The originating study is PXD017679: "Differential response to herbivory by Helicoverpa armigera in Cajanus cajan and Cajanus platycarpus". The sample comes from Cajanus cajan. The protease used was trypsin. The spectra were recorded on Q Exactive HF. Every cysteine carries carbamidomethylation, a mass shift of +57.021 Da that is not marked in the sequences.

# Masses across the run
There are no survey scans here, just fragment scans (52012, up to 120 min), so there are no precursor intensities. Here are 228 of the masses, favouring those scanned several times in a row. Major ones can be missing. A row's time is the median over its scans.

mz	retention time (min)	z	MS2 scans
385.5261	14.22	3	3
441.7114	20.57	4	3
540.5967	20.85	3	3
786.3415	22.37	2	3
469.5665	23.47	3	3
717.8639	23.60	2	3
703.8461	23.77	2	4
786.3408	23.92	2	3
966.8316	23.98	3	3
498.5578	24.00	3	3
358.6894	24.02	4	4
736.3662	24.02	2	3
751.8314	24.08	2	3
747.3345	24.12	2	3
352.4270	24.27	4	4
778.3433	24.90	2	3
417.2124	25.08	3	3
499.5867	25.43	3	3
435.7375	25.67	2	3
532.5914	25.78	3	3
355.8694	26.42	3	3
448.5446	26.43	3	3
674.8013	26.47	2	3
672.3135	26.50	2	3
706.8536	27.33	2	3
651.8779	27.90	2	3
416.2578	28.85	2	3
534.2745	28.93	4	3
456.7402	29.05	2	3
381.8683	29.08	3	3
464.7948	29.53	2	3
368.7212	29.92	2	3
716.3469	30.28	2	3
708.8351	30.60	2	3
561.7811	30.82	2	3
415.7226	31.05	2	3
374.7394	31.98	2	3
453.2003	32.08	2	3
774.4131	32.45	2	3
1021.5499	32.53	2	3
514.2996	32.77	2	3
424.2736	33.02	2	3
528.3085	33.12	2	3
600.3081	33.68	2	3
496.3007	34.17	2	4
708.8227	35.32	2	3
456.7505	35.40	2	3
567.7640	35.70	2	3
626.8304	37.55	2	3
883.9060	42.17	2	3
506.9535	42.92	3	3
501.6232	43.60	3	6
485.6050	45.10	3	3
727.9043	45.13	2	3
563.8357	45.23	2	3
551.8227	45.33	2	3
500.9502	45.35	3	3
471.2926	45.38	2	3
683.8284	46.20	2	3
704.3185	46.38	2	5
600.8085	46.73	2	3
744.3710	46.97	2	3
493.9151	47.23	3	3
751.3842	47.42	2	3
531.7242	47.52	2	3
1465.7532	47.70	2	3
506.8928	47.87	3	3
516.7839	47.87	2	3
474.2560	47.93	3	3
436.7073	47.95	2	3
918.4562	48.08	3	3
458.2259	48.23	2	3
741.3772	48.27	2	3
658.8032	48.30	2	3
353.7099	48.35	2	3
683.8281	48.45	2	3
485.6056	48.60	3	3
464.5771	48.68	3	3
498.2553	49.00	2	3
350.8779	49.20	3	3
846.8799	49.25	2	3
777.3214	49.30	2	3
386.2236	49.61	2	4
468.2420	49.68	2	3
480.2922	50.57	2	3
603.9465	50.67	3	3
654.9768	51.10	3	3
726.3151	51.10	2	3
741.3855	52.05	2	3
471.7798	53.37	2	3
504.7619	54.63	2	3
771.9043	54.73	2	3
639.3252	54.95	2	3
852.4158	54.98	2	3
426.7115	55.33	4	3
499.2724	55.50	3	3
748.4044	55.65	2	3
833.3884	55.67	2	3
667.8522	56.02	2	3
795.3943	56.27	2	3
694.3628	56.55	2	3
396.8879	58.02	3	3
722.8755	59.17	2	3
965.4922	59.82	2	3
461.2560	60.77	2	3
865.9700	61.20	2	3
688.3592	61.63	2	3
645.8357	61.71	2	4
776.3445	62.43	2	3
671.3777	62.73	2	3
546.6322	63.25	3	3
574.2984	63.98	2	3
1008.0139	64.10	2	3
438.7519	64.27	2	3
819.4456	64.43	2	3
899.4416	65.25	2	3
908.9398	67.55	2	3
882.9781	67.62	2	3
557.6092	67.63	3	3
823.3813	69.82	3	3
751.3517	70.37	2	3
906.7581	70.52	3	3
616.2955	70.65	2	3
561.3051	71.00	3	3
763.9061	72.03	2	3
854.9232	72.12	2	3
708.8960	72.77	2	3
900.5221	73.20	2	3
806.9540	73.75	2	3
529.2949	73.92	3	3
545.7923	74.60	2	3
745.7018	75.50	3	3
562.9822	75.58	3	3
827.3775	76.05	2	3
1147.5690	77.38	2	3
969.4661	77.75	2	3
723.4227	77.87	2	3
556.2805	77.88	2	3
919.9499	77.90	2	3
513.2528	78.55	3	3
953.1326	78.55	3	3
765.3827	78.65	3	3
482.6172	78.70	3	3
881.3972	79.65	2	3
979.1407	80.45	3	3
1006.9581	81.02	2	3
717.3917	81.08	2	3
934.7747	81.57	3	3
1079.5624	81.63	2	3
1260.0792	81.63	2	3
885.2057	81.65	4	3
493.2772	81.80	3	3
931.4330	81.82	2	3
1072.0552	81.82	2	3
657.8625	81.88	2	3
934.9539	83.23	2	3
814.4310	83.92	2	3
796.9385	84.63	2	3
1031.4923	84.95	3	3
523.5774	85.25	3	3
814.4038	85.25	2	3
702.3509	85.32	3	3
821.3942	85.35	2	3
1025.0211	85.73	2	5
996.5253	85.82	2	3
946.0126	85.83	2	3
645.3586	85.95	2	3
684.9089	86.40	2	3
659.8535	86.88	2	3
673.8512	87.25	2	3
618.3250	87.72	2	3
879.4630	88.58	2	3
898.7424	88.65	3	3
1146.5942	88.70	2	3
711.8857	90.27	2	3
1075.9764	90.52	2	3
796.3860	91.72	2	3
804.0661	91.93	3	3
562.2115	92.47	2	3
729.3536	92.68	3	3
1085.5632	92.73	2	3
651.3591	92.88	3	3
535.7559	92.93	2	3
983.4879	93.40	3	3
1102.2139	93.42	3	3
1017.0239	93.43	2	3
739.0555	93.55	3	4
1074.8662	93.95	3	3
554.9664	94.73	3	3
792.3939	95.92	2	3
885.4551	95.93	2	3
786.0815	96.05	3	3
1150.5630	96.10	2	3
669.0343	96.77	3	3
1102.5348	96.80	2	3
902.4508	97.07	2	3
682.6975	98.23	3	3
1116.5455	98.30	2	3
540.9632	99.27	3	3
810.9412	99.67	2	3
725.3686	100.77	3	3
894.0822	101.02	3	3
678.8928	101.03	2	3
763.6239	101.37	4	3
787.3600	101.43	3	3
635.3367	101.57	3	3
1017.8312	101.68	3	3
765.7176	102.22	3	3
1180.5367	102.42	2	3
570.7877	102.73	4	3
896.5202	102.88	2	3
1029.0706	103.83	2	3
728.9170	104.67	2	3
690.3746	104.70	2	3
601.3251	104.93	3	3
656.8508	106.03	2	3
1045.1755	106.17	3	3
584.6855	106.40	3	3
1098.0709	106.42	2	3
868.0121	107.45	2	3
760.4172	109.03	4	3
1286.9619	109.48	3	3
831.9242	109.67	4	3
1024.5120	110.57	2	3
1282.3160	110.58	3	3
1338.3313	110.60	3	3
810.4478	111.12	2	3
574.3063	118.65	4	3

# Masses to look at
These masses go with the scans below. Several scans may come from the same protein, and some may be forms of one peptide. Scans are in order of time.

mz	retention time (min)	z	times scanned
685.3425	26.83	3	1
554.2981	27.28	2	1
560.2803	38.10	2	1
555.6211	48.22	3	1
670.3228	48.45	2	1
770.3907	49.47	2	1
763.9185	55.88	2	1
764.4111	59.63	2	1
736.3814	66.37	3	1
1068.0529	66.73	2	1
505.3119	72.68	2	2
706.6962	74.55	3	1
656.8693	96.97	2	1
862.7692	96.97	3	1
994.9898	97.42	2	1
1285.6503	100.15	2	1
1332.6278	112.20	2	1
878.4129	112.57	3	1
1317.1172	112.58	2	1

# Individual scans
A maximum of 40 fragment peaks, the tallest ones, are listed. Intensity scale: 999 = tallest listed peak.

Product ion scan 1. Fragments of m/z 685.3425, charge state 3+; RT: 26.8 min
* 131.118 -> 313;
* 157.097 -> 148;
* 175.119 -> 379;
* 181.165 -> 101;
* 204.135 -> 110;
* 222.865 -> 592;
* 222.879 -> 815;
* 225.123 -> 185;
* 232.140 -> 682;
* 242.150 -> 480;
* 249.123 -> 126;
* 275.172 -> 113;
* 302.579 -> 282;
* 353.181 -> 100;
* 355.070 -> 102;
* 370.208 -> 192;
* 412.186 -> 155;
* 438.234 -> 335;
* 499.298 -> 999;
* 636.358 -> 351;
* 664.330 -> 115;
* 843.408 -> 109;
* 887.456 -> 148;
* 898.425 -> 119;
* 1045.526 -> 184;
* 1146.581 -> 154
Labelled peaks: y1 175.119; y4 499.298; y5 636.358; y7 887.456; y9 1045.526; y10 1146.581; b2 242.150; b3 370.208; y15-NH3^2+ 898.425; b2-NH3 225.123; b3-NH3 353.181
Candidates, best first:
* LQQLQCHTSAHNHPLNR, probability 0.99

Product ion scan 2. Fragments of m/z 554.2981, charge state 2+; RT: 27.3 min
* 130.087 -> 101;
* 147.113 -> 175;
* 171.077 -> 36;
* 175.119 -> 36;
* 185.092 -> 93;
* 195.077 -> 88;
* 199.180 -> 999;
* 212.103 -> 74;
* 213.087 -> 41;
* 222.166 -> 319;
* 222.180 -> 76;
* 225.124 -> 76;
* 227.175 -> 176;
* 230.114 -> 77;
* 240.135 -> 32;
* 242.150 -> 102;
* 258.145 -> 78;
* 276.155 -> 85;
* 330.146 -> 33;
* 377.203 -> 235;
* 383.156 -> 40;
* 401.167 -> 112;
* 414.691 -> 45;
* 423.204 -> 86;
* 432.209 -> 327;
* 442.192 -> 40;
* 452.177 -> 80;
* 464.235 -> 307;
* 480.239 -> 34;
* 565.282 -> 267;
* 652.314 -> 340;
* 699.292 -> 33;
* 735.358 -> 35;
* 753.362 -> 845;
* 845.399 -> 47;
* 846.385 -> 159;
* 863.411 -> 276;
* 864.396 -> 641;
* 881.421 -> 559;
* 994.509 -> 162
Labelled peaks: y1 147.113; y2 276.155; y3 377.203; y4 464.235; y5 565.282; y6 652.314; y7 753.362; y8 881.421; y9 994.509; b2 227.175; y1-NH3 130.087; y2-H2O 258.145; y7-H2O 735.358; y8-H2O 863.411; y8-NH3 864.396; y8-H2O^2+ 432.209; a2 199.180; int(QT-H2O) 212.103; int(QT) 230.114; int(LQ) 242.150
Candidates, best first:
* LLQTSTSTEK, probability 0.99

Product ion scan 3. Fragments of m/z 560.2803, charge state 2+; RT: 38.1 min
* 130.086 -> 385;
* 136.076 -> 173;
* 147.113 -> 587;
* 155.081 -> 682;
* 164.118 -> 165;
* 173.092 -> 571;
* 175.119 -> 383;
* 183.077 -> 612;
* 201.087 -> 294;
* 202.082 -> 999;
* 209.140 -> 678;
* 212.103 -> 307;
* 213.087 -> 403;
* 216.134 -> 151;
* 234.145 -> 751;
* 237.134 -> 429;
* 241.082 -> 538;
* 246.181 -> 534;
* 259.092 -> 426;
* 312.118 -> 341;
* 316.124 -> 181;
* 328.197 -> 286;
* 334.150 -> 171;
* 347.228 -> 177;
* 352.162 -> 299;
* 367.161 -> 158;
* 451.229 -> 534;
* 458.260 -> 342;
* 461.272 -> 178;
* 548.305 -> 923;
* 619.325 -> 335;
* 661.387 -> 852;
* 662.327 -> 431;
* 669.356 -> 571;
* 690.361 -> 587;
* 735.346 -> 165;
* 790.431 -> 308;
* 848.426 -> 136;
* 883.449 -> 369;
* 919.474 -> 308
Labelled peaks: y1 147.113; y2 234.145; y3 347.228; y4 461.272; y5 548.305; y6 661.387; y7 790.431; y8 919.474; b2 201.087; y1-NH3 130.086; y2-H2O 216.134; b2-H2O 183.077; b3-H2O 312.118; a2 173.092; int(SN) 202.082; int(EE-H2O) 241.082; int(EE) 259.092
Candidates, best first:
* EAEELSNISK, probability 0.99
Another precursor seems to contribute: HVDVPNPDVK (2+, m/z 560.29): b2 237.134; y2 246.181; b3 352.162; b4 451.229; y4 458.260; b6 662.327; y6 669.356; y8 883.449

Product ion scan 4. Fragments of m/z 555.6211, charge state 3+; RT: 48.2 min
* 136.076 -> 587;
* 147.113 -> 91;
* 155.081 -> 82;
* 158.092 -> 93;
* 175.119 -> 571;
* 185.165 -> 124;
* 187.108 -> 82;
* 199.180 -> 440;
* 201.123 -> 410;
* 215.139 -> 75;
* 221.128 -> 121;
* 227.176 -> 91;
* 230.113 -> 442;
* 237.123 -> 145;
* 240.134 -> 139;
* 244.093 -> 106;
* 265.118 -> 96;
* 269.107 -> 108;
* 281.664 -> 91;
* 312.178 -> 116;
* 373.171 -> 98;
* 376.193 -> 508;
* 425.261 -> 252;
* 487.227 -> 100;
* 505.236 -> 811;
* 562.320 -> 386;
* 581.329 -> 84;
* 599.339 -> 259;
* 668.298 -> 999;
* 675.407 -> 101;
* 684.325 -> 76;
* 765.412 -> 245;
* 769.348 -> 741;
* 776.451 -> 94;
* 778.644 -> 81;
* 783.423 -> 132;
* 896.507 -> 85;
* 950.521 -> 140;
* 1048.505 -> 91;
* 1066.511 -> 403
Labelled peaks: y1 175.119; y3 376.193; y4 505.236; y5 668.298; y6 769.348; y9 1066.511; b2 227.176; b5 599.339; b7 783.423; b8 896.507; y1-NH3 158.092; y4-H2O 487.227; y9-H2O 1048.505; b5-H2O 581.329; b7-H2O 765.412; a2 199.180; int(SL) 201.123; int(LT) 215.139; int(TY-CO) 237.123; int(TY) 265.118; int(EKD) 373.171; imm(Y) 136.076
Candidates, best first:
* LLEKDPSLTYESNR, probability 0.99

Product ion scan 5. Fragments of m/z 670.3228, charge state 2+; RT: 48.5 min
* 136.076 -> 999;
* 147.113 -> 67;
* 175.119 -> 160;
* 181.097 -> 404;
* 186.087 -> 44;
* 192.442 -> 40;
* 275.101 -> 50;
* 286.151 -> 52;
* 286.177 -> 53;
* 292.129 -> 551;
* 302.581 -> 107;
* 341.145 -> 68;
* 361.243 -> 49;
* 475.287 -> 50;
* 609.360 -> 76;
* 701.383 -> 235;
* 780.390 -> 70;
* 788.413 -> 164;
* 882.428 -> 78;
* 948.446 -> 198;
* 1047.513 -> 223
Labelled peaks: y1 147.113; y3 361.243; y4 475.287; y6 701.383; y7 788.413; y8 948.446; y9 1047.513; b2 292.129; b2-NH3 275.101; int(PEN) 341.145; imm(Y) 136.076
Candidates, best first:
* YQVCSPENLTK isolated at M+1, probability 0.99

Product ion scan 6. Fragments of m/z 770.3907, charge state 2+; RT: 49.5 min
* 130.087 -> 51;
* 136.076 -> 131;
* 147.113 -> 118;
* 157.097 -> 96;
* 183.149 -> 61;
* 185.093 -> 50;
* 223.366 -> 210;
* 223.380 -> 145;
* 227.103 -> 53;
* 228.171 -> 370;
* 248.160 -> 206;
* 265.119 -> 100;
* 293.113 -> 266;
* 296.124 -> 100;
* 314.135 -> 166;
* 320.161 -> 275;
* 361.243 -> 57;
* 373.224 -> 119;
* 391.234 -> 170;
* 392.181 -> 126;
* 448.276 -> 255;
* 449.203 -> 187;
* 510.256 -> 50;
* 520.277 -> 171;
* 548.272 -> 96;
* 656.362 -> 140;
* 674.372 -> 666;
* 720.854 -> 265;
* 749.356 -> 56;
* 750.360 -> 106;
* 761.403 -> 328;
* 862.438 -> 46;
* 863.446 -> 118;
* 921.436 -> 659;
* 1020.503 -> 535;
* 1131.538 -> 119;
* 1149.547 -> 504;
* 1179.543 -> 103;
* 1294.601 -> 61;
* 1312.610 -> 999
Labelled peaks: y1 147.113; y2 248.160; y3 361.243; y4 448.276; y6 674.372; y7 761.403; y8 921.436; y9 1020.503; y10 1149.547; y11 1312.610; y12^2+ 720.854; b2 228.171; b3 391.234; b4 520.277; b10 1179.543; y1-NH3 130.087; y6-H2O 656.362; y10-H2O 1131.538; y11-H2O 1294.601; b3-H2O 373.224; int(SP-CO) 157.097; int(SP) 185.093; int(PE) 227.103; int(YE-CO) 265.119; int(YE) 293.113; int(SPE-H2O) 296.124; int(SPE) 314.135; int(YEV) 392.181; imm(Y) 136.076
Candidates, best first:
* VKYEVCSPESLTK, probability 0.99

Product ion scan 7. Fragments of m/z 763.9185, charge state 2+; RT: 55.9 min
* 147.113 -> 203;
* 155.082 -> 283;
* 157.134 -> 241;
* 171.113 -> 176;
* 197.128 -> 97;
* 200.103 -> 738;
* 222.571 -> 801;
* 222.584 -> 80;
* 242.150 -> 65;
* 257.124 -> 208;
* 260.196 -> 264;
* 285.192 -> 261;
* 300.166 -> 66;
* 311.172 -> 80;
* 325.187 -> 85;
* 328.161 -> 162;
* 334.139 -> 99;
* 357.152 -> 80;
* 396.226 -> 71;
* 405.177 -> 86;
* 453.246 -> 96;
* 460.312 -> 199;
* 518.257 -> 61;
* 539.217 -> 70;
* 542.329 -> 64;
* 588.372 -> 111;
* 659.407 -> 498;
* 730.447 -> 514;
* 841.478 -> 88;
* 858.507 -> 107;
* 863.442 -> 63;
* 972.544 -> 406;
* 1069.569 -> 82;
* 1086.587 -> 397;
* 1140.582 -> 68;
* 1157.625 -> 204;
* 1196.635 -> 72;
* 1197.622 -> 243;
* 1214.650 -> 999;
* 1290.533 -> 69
Labelled peaks: y1 147.113; y2 260.196; y4 460.312; y5 588.372; y6 659.407; y7 730.447; y8 858.507; y9 972.544; y10 1086.587; y11 1157.625; y12 1214.650; b3 200.103; y8-NH3 841.478; y10-NH3 1069.569; y12-H2O 1196.635; y12-NH3 1197.622; int(IG) 171.113; int(GAI) 242.150; int(NNQ) 357.152
Candidates, best first:
* AGAIGANNQAAQSILK, probability 0.99

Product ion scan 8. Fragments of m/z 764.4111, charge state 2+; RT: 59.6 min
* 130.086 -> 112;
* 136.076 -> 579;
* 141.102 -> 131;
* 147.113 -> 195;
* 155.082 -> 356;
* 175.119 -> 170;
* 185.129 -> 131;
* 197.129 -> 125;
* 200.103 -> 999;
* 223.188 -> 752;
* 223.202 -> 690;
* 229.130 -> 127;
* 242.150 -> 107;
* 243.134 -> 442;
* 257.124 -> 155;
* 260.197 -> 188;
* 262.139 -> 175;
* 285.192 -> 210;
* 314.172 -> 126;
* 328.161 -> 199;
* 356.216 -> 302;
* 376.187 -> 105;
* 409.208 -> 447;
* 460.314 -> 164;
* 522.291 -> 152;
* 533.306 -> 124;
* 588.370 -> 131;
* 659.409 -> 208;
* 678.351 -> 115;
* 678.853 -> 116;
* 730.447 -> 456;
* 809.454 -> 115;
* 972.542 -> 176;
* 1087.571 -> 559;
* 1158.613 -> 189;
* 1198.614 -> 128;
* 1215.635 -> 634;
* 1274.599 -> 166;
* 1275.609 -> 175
Compared with scan 7, this peptide measures about 0.99 Da heavier. Recurring here: that scan's b3, y1, y2, y4, y5, y6, y7 and y9. Shifted by that mass: that scan's y10 to 1087.571, y11 to 1158.613, y12 to 1215.635.
Labelled peaks: y1 147.113; y2 260.197; y4 460.314; y5 588.370; y6 659.409; y7 730.447; y9 972.542; y10 1087.571; y11 1158.613; y12 1215.635; b3 200.103; y1-NH3 130.086; y12-NH3 1198.614; int(GAI) 242.150
Candidates, best first:
* AGAIGAN[Deamidated]NQAAQSILK, probability 0.95

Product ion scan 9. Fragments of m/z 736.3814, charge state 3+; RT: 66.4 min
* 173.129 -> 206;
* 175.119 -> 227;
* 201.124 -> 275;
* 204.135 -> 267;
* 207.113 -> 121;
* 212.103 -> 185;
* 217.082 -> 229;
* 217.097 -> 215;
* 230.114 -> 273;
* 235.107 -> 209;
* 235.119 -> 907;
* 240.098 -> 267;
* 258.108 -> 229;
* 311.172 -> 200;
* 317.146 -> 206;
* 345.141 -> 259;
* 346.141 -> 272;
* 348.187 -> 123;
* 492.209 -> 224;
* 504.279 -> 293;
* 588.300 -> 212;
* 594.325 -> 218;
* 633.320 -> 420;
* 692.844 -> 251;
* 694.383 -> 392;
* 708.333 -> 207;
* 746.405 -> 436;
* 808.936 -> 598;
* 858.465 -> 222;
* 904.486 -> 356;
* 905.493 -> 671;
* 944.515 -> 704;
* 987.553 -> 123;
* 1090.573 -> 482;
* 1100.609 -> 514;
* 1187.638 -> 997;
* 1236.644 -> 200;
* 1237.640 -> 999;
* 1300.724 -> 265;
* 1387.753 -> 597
Labelled peaks: y2 204.135; y6 588.300; y9 944.515; y11 1100.609; y12 1187.638; y12^2+ 594.325; y13 1300.724; y14 1387.753; y14^2+ 694.383; y16^2+ 808.936; y17^2+ 858.465; b2 235.107; b4 492.209; b2-H2O 217.097; b3-H2O 346.141; a2 207.113; int(VT-CO) 173.129; int(VT) 201.124; int(TQ-H2O) 212.103; int(SE) 217.082; int(TQ) 230.114; int(EQ-H2O) 240.098; int(EQ) 258.108; int(TQS) 317.146; int(SEQ) 345.141
Candidates, best first:
* FSEQVTQSLSGVSIRPASEGK, probability 0.99

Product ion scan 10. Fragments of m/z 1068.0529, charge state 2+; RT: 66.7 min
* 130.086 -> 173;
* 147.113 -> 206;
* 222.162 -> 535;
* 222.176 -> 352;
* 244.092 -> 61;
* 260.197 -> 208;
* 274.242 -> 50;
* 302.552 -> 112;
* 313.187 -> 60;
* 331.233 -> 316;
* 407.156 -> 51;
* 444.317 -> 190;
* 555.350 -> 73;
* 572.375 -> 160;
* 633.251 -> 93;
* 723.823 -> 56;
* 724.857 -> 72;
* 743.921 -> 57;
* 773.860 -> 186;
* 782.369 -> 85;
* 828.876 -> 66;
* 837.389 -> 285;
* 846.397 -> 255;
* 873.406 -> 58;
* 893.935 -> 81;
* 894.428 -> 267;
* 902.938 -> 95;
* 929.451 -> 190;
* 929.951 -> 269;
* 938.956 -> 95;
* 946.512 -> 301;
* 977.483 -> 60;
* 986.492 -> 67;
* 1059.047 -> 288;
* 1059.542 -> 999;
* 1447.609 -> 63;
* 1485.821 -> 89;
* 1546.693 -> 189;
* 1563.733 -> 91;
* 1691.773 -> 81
Labelled peaks: y1 147.113; y2 260.197; y3 331.233; y4 444.317; y5 572.375; y13 1485.821; y16^2+ 946.512; b2 244.092; b3 407.156; b13 1563.733; b13^2+ 782.369; b14 1691.773; b14^2+ 846.397; b15^2+ 902.938; y1-NH3 130.086; y5-NH3 555.350; b5-NH3 633.251; b12-H2O^2+ 723.823; b13-NH3 1546.693; b13-NH3^2+ 773.860; b14-H2O^2+ 837.389; b15-H2O^2+ 893.935; b15-NH3^2+ 894.428; b16-H2O^2+ 929.451; b16-NH3^2+ 929.951; b17-NH3^2+ 986.492; p-H2O^2+ 1059.047; p-NH3^2+ 1059.542; int(QLA) 313.187
Candidates, best first:
* QDYKDDITREEAVQLALK, probability 0.90

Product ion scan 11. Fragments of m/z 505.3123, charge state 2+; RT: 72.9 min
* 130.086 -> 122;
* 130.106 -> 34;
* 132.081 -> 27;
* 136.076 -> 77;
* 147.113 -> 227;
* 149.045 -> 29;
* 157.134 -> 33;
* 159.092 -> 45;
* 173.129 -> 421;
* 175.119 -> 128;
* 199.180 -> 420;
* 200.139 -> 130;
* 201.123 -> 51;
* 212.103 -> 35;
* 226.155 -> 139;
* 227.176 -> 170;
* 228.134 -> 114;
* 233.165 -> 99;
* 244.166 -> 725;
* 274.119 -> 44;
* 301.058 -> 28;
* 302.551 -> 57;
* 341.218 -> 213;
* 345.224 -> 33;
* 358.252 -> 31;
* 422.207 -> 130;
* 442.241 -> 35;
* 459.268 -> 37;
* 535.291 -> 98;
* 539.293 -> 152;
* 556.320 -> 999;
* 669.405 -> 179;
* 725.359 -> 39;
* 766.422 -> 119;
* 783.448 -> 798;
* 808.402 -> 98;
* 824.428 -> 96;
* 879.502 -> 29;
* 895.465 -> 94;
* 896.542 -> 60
Labelled peaks: y1 175.119; y3 345.224; y4 459.268; y5 556.320; y6 669.405; y7 783.448; b2 227.176; b3 341.218; y4-NH3 442.241; y5-NH3 539.293; y7-NH3 766.422; y8-NH3 879.502; a2 199.180; int(LN-CO) 200.139; int(PN) 212.103; int(LN) 228.134
Candidates, best first:
* LLNLPNGLR, probability 0.99

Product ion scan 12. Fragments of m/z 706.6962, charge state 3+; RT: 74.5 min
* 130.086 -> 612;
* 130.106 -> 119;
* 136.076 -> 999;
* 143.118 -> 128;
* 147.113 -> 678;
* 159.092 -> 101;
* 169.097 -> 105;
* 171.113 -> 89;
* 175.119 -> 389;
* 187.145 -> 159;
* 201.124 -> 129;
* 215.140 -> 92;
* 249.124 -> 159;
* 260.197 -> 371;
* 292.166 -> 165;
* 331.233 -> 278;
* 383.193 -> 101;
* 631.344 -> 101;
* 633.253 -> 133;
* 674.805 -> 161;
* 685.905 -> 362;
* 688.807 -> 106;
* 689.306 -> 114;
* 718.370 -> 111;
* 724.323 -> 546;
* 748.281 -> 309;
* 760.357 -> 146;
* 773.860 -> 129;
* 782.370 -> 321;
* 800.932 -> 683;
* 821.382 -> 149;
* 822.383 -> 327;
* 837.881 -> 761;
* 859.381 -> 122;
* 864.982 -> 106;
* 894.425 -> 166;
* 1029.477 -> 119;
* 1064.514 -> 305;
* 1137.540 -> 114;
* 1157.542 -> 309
Compared with scan 10, this peptide measures about 17.02 Da lighter. Recurring here: that scan's y1, y2 and y3. Shifted by that mass, divided by the ion's charge: that scan's b13^2+ to 773.860, b14^2+ to 837.881, b15^2+ to 894.425.
Labelled peaks: y1 147.113; y2 260.197; y3 331.233; y12^2+ 685.905; y14^2+ 800.932; y15^2+ 864.982; y16^3+ 631.344; b5 633.253; b6 748.281; b11^2+ 688.807; b12^2+ 724.323; b13^2+ 773.860; b14^2+ 837.881; b15^2+ 894.425; y1-NH3 130.086; int(AV-CO) 143.118; int(AV) 171.113; int(IT-CO) 187.145; int(IT) 215.140; int(YK) 292.166; imm(Y) 136.076; b11^2+ isotope 689.306
Candidates, best first:
* [Gln->pyro-Glu]-QDYKDDITREEAVQLALK, probability 0.99

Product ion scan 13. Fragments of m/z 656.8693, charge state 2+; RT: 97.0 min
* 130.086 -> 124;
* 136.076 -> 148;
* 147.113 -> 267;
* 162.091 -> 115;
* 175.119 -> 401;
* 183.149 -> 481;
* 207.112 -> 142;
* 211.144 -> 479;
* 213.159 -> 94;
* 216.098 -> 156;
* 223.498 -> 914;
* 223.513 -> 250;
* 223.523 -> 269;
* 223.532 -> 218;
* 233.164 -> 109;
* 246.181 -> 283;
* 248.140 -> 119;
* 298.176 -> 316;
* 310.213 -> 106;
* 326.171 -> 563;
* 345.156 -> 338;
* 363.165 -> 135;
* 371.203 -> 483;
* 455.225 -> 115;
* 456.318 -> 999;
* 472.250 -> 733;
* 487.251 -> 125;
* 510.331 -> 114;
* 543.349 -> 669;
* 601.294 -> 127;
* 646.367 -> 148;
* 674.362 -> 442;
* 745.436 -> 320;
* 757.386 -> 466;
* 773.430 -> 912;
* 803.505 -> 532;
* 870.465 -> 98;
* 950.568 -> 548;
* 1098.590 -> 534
Labelled peaks: y1 147.113; y2 246.181; y4 456.318; y5 543.349; y7 803.505; y8 950.568; b3 363.165; y1-NH3 130.086; b3-H2O 345.156; a2 207.112; int(ISP) 298.176; int(PLV) 310.213
Candidates, best first:
* FSQFFISPLVK, probability 0.99

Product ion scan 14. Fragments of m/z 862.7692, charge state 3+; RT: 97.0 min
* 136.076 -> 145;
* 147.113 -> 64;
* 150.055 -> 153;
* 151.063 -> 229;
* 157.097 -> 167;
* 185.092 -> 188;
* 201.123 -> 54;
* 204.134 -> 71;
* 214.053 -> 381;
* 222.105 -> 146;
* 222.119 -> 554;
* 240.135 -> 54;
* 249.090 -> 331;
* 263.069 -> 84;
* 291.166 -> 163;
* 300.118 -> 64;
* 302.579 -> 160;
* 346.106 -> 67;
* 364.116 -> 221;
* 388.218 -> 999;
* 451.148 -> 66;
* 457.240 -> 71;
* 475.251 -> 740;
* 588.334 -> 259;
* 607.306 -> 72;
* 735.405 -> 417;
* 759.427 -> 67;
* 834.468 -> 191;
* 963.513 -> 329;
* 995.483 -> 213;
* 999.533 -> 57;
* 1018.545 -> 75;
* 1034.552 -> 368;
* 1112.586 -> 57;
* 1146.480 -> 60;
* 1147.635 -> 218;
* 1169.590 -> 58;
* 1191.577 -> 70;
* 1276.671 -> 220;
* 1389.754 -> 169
Labelled peaks: y1 147.113; y2 204.134; y3 291.166; y4 388.218; y5 475.251; y6 588.334; y7 735.405; y8 834.468; y9 963.513; y10 1034.552; y11 1147.635; y12 1276.671; y13 1389.754; y14^2+ 759.427; y22^2+ 1169.590; b2 249.090; b3 364.116; b4 451.148; y5-H2O 457.240; b2-CH4SO 185.092; b3-CH4SO 300.118; b3-H2O 346.106; int(SL) 201.123; int(M[Oxidation]D) 263.069
Candidates, best first:
* TM[Oxidation]DSTSLTSEKLELAEVFLSPSGK, probability 0.99

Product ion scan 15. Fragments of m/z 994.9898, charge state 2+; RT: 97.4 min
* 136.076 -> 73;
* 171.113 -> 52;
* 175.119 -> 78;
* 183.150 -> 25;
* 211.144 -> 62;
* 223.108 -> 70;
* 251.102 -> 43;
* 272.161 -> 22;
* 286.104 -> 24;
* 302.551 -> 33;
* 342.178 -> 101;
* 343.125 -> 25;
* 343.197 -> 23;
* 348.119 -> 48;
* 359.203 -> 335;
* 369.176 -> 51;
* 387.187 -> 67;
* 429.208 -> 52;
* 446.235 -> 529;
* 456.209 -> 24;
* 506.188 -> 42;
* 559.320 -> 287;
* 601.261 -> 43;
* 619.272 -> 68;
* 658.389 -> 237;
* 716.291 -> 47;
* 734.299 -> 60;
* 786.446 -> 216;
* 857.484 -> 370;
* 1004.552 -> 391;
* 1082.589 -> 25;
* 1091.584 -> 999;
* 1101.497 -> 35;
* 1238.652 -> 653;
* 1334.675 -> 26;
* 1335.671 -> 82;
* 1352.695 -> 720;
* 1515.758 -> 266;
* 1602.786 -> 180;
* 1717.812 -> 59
Labelled peaks: no ion series assigned
Candidates, best first: no confident match

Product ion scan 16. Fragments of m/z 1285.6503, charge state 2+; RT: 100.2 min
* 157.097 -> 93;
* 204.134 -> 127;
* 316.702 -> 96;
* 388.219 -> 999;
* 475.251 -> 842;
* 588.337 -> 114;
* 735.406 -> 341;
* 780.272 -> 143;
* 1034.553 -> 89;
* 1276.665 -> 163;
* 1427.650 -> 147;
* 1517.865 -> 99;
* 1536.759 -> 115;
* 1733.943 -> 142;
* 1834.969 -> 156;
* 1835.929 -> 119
Relative to scan 14, the neutral mass is about 16.00 Da lighter. The peaks in common include that scan's y2, y4, y5, y6, y7, y10 and y12.
Labelled peaks: y2 204.134; y4 388.219; y5 475.251; y6 588.337; y7 735.406; y10 1034.553; y12 1276.665; y14 1517.865; y16 1733.943; y17 1834.969; b14 1536.759; b17 1835.929
Candidates, best first:
* TMDSTSLTSEKLELAEVFLSPSGK, probability 0.90

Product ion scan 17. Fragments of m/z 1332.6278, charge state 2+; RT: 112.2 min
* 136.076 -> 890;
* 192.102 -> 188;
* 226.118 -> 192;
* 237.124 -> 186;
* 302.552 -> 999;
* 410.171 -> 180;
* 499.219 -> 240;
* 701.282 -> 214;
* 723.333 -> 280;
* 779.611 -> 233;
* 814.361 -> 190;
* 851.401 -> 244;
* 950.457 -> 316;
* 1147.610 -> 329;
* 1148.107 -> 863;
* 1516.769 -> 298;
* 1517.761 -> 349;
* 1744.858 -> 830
Labelled peaks: y6 723.333; y8 950.457; y13 1516.769; y15 1744.858; b4 499.219; b3-H2O 410.171; a2 237.124; imm(Y) 136.076; y13 isotope 1517.761
Candidates, best first:
* YTYAYQEPMPVEQLVQSLCDTK isolated at M+1, probability 0.90

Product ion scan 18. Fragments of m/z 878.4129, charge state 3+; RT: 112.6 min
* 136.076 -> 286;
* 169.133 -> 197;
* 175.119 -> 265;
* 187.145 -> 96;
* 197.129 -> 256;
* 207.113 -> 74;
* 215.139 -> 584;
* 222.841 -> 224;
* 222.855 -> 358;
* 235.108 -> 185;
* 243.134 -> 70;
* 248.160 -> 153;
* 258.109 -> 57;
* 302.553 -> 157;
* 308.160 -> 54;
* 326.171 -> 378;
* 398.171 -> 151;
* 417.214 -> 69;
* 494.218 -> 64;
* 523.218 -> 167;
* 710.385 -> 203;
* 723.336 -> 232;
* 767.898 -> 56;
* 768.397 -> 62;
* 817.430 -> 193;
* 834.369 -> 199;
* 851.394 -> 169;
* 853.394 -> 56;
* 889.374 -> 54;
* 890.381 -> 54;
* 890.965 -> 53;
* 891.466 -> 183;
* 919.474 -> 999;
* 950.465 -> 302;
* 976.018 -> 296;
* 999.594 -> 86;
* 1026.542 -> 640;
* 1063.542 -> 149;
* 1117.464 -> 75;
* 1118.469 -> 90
Labelled peaks: y2 248.160; y4 523.218; y6 723.336; y7 851.394; y8 950.465; y9 1063.542; b2 235.108; b3 398.171; b7 889.374; b9 1117.464; y7-NH3 834.369; a2 207.113; int(PVE-H2O) 308.160; int(PVE) 326.171; imm(Y) 136.076; b7 isotope 890.381; b9 isotope 1118.469
Candidates, best first:
* YAYAYQEPMPVEQLVQSLCDTK, probability 0.90

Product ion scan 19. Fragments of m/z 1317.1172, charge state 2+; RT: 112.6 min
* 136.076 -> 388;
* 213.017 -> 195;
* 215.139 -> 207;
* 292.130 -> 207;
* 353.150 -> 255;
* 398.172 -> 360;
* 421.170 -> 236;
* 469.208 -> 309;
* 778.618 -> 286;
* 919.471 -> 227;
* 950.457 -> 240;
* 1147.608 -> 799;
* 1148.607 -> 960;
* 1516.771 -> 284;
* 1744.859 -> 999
Labelled peaks: y8 950.457; y13 1516.771; y15 1744.859; b3 398.172; b4 469.208; int(YQ) 292.130; int(YQE) 421.170; imm(Y) 136.076
Candidates, best first:
* YAYAYQEPMPVEQLVQSLCDTK, probability 0.60
* something unlisted, probability 0.40

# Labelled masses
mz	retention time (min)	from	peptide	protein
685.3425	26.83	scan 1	LQQLQCHTSAHNHPLNR	Insulin-degrading enzyme (A0A151RPQ3)
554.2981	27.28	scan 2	LLQTSTSTEK	Proteasome subunit alpha type (A0A151R7K8)
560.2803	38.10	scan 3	EAEELSNISK	Insulin-degrading enzyme (A0A151RPQ3)
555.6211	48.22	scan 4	LLEKDPSLTYESNR	Insulin-degrading enzyme (A0A151RPQ3)
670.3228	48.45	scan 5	YQVCSPENLTK isolated at M+1	a variant or close relative of Proteasome subunit alpha type (A0A151R7K8)
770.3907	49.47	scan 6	VKYEVCSPESLTK	Proteasome subunit alpha type (A0A151R7K8)
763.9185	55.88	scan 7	AGAIGANNQAAQSILK	Proteasome subunit alpha type (A0A151R7K8)
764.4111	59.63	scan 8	AGAIGAN[Deamidated]NQAAQSILK	Proteasome subunit alpha type (A0A151R7K8)
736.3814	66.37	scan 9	FSEQVTQSLSGVSIRPASEGK	MHD domain-containing protein (A0A151SRL4)
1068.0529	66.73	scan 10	QDYKDDITREEAVQLALK	Proteasome subunit alpha type (A0A151R7K8)
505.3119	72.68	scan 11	LLNLPNGLR	Insulin-degrading enzyme (A0A151RPQ3)
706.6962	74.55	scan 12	[Gln->pyro-Glu]-QDYKDDITREEAVQLALK	Proteasome subunit alpha type (A0A151R7K8)
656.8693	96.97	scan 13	FSQFFISPLVK	Insulin-degrading enzyme (A0A151RPQ3)
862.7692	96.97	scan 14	TM[Oxidation]DSTSLTSEKLELAEVFLSPSGK	Proteasome subunit alpha type (A0A151R7K8)
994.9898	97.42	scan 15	unknown	-
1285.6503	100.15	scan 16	TMDSTSLTSEKLELAEVFLSPSGK	Proteasome subunit alpha type (A0A151R7K8)
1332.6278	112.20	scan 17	YTYAYQEPMPVEQLVQSLCDTK isolated at M+1	Proteasome subunit alpha type (A0A151R7K8)
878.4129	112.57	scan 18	YAYAYQEPMPVEQLVQSLCDTK	a variant or close relative of Proteasome subunit alpha type (A0A151R7K8)
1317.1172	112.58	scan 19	YAYAYQEPMPVEQLVQSLCDTK (uncertain)	a variant or close relative of Proteasome subunit alpha type (A0A151R7K8), if the peptide is right

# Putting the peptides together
- Scans 1, 3, 4, 11 and 13: 5 peptides of Insulin-degrading enzyme (KK1_033970, A0A151RPQ3). These scans cover residues 32-40, 191-201, 227-243, 930-943 and 961-970 of its 1032 residues.
- Scans 2, 5, 6, 7, 8, 10, 12, 14, 16, 17 and 18: 8 peptides of Proteasome subunit alpha type (KK1_040258, A0A151R7K8) or of its close relatives. Scan 19 may belong here too.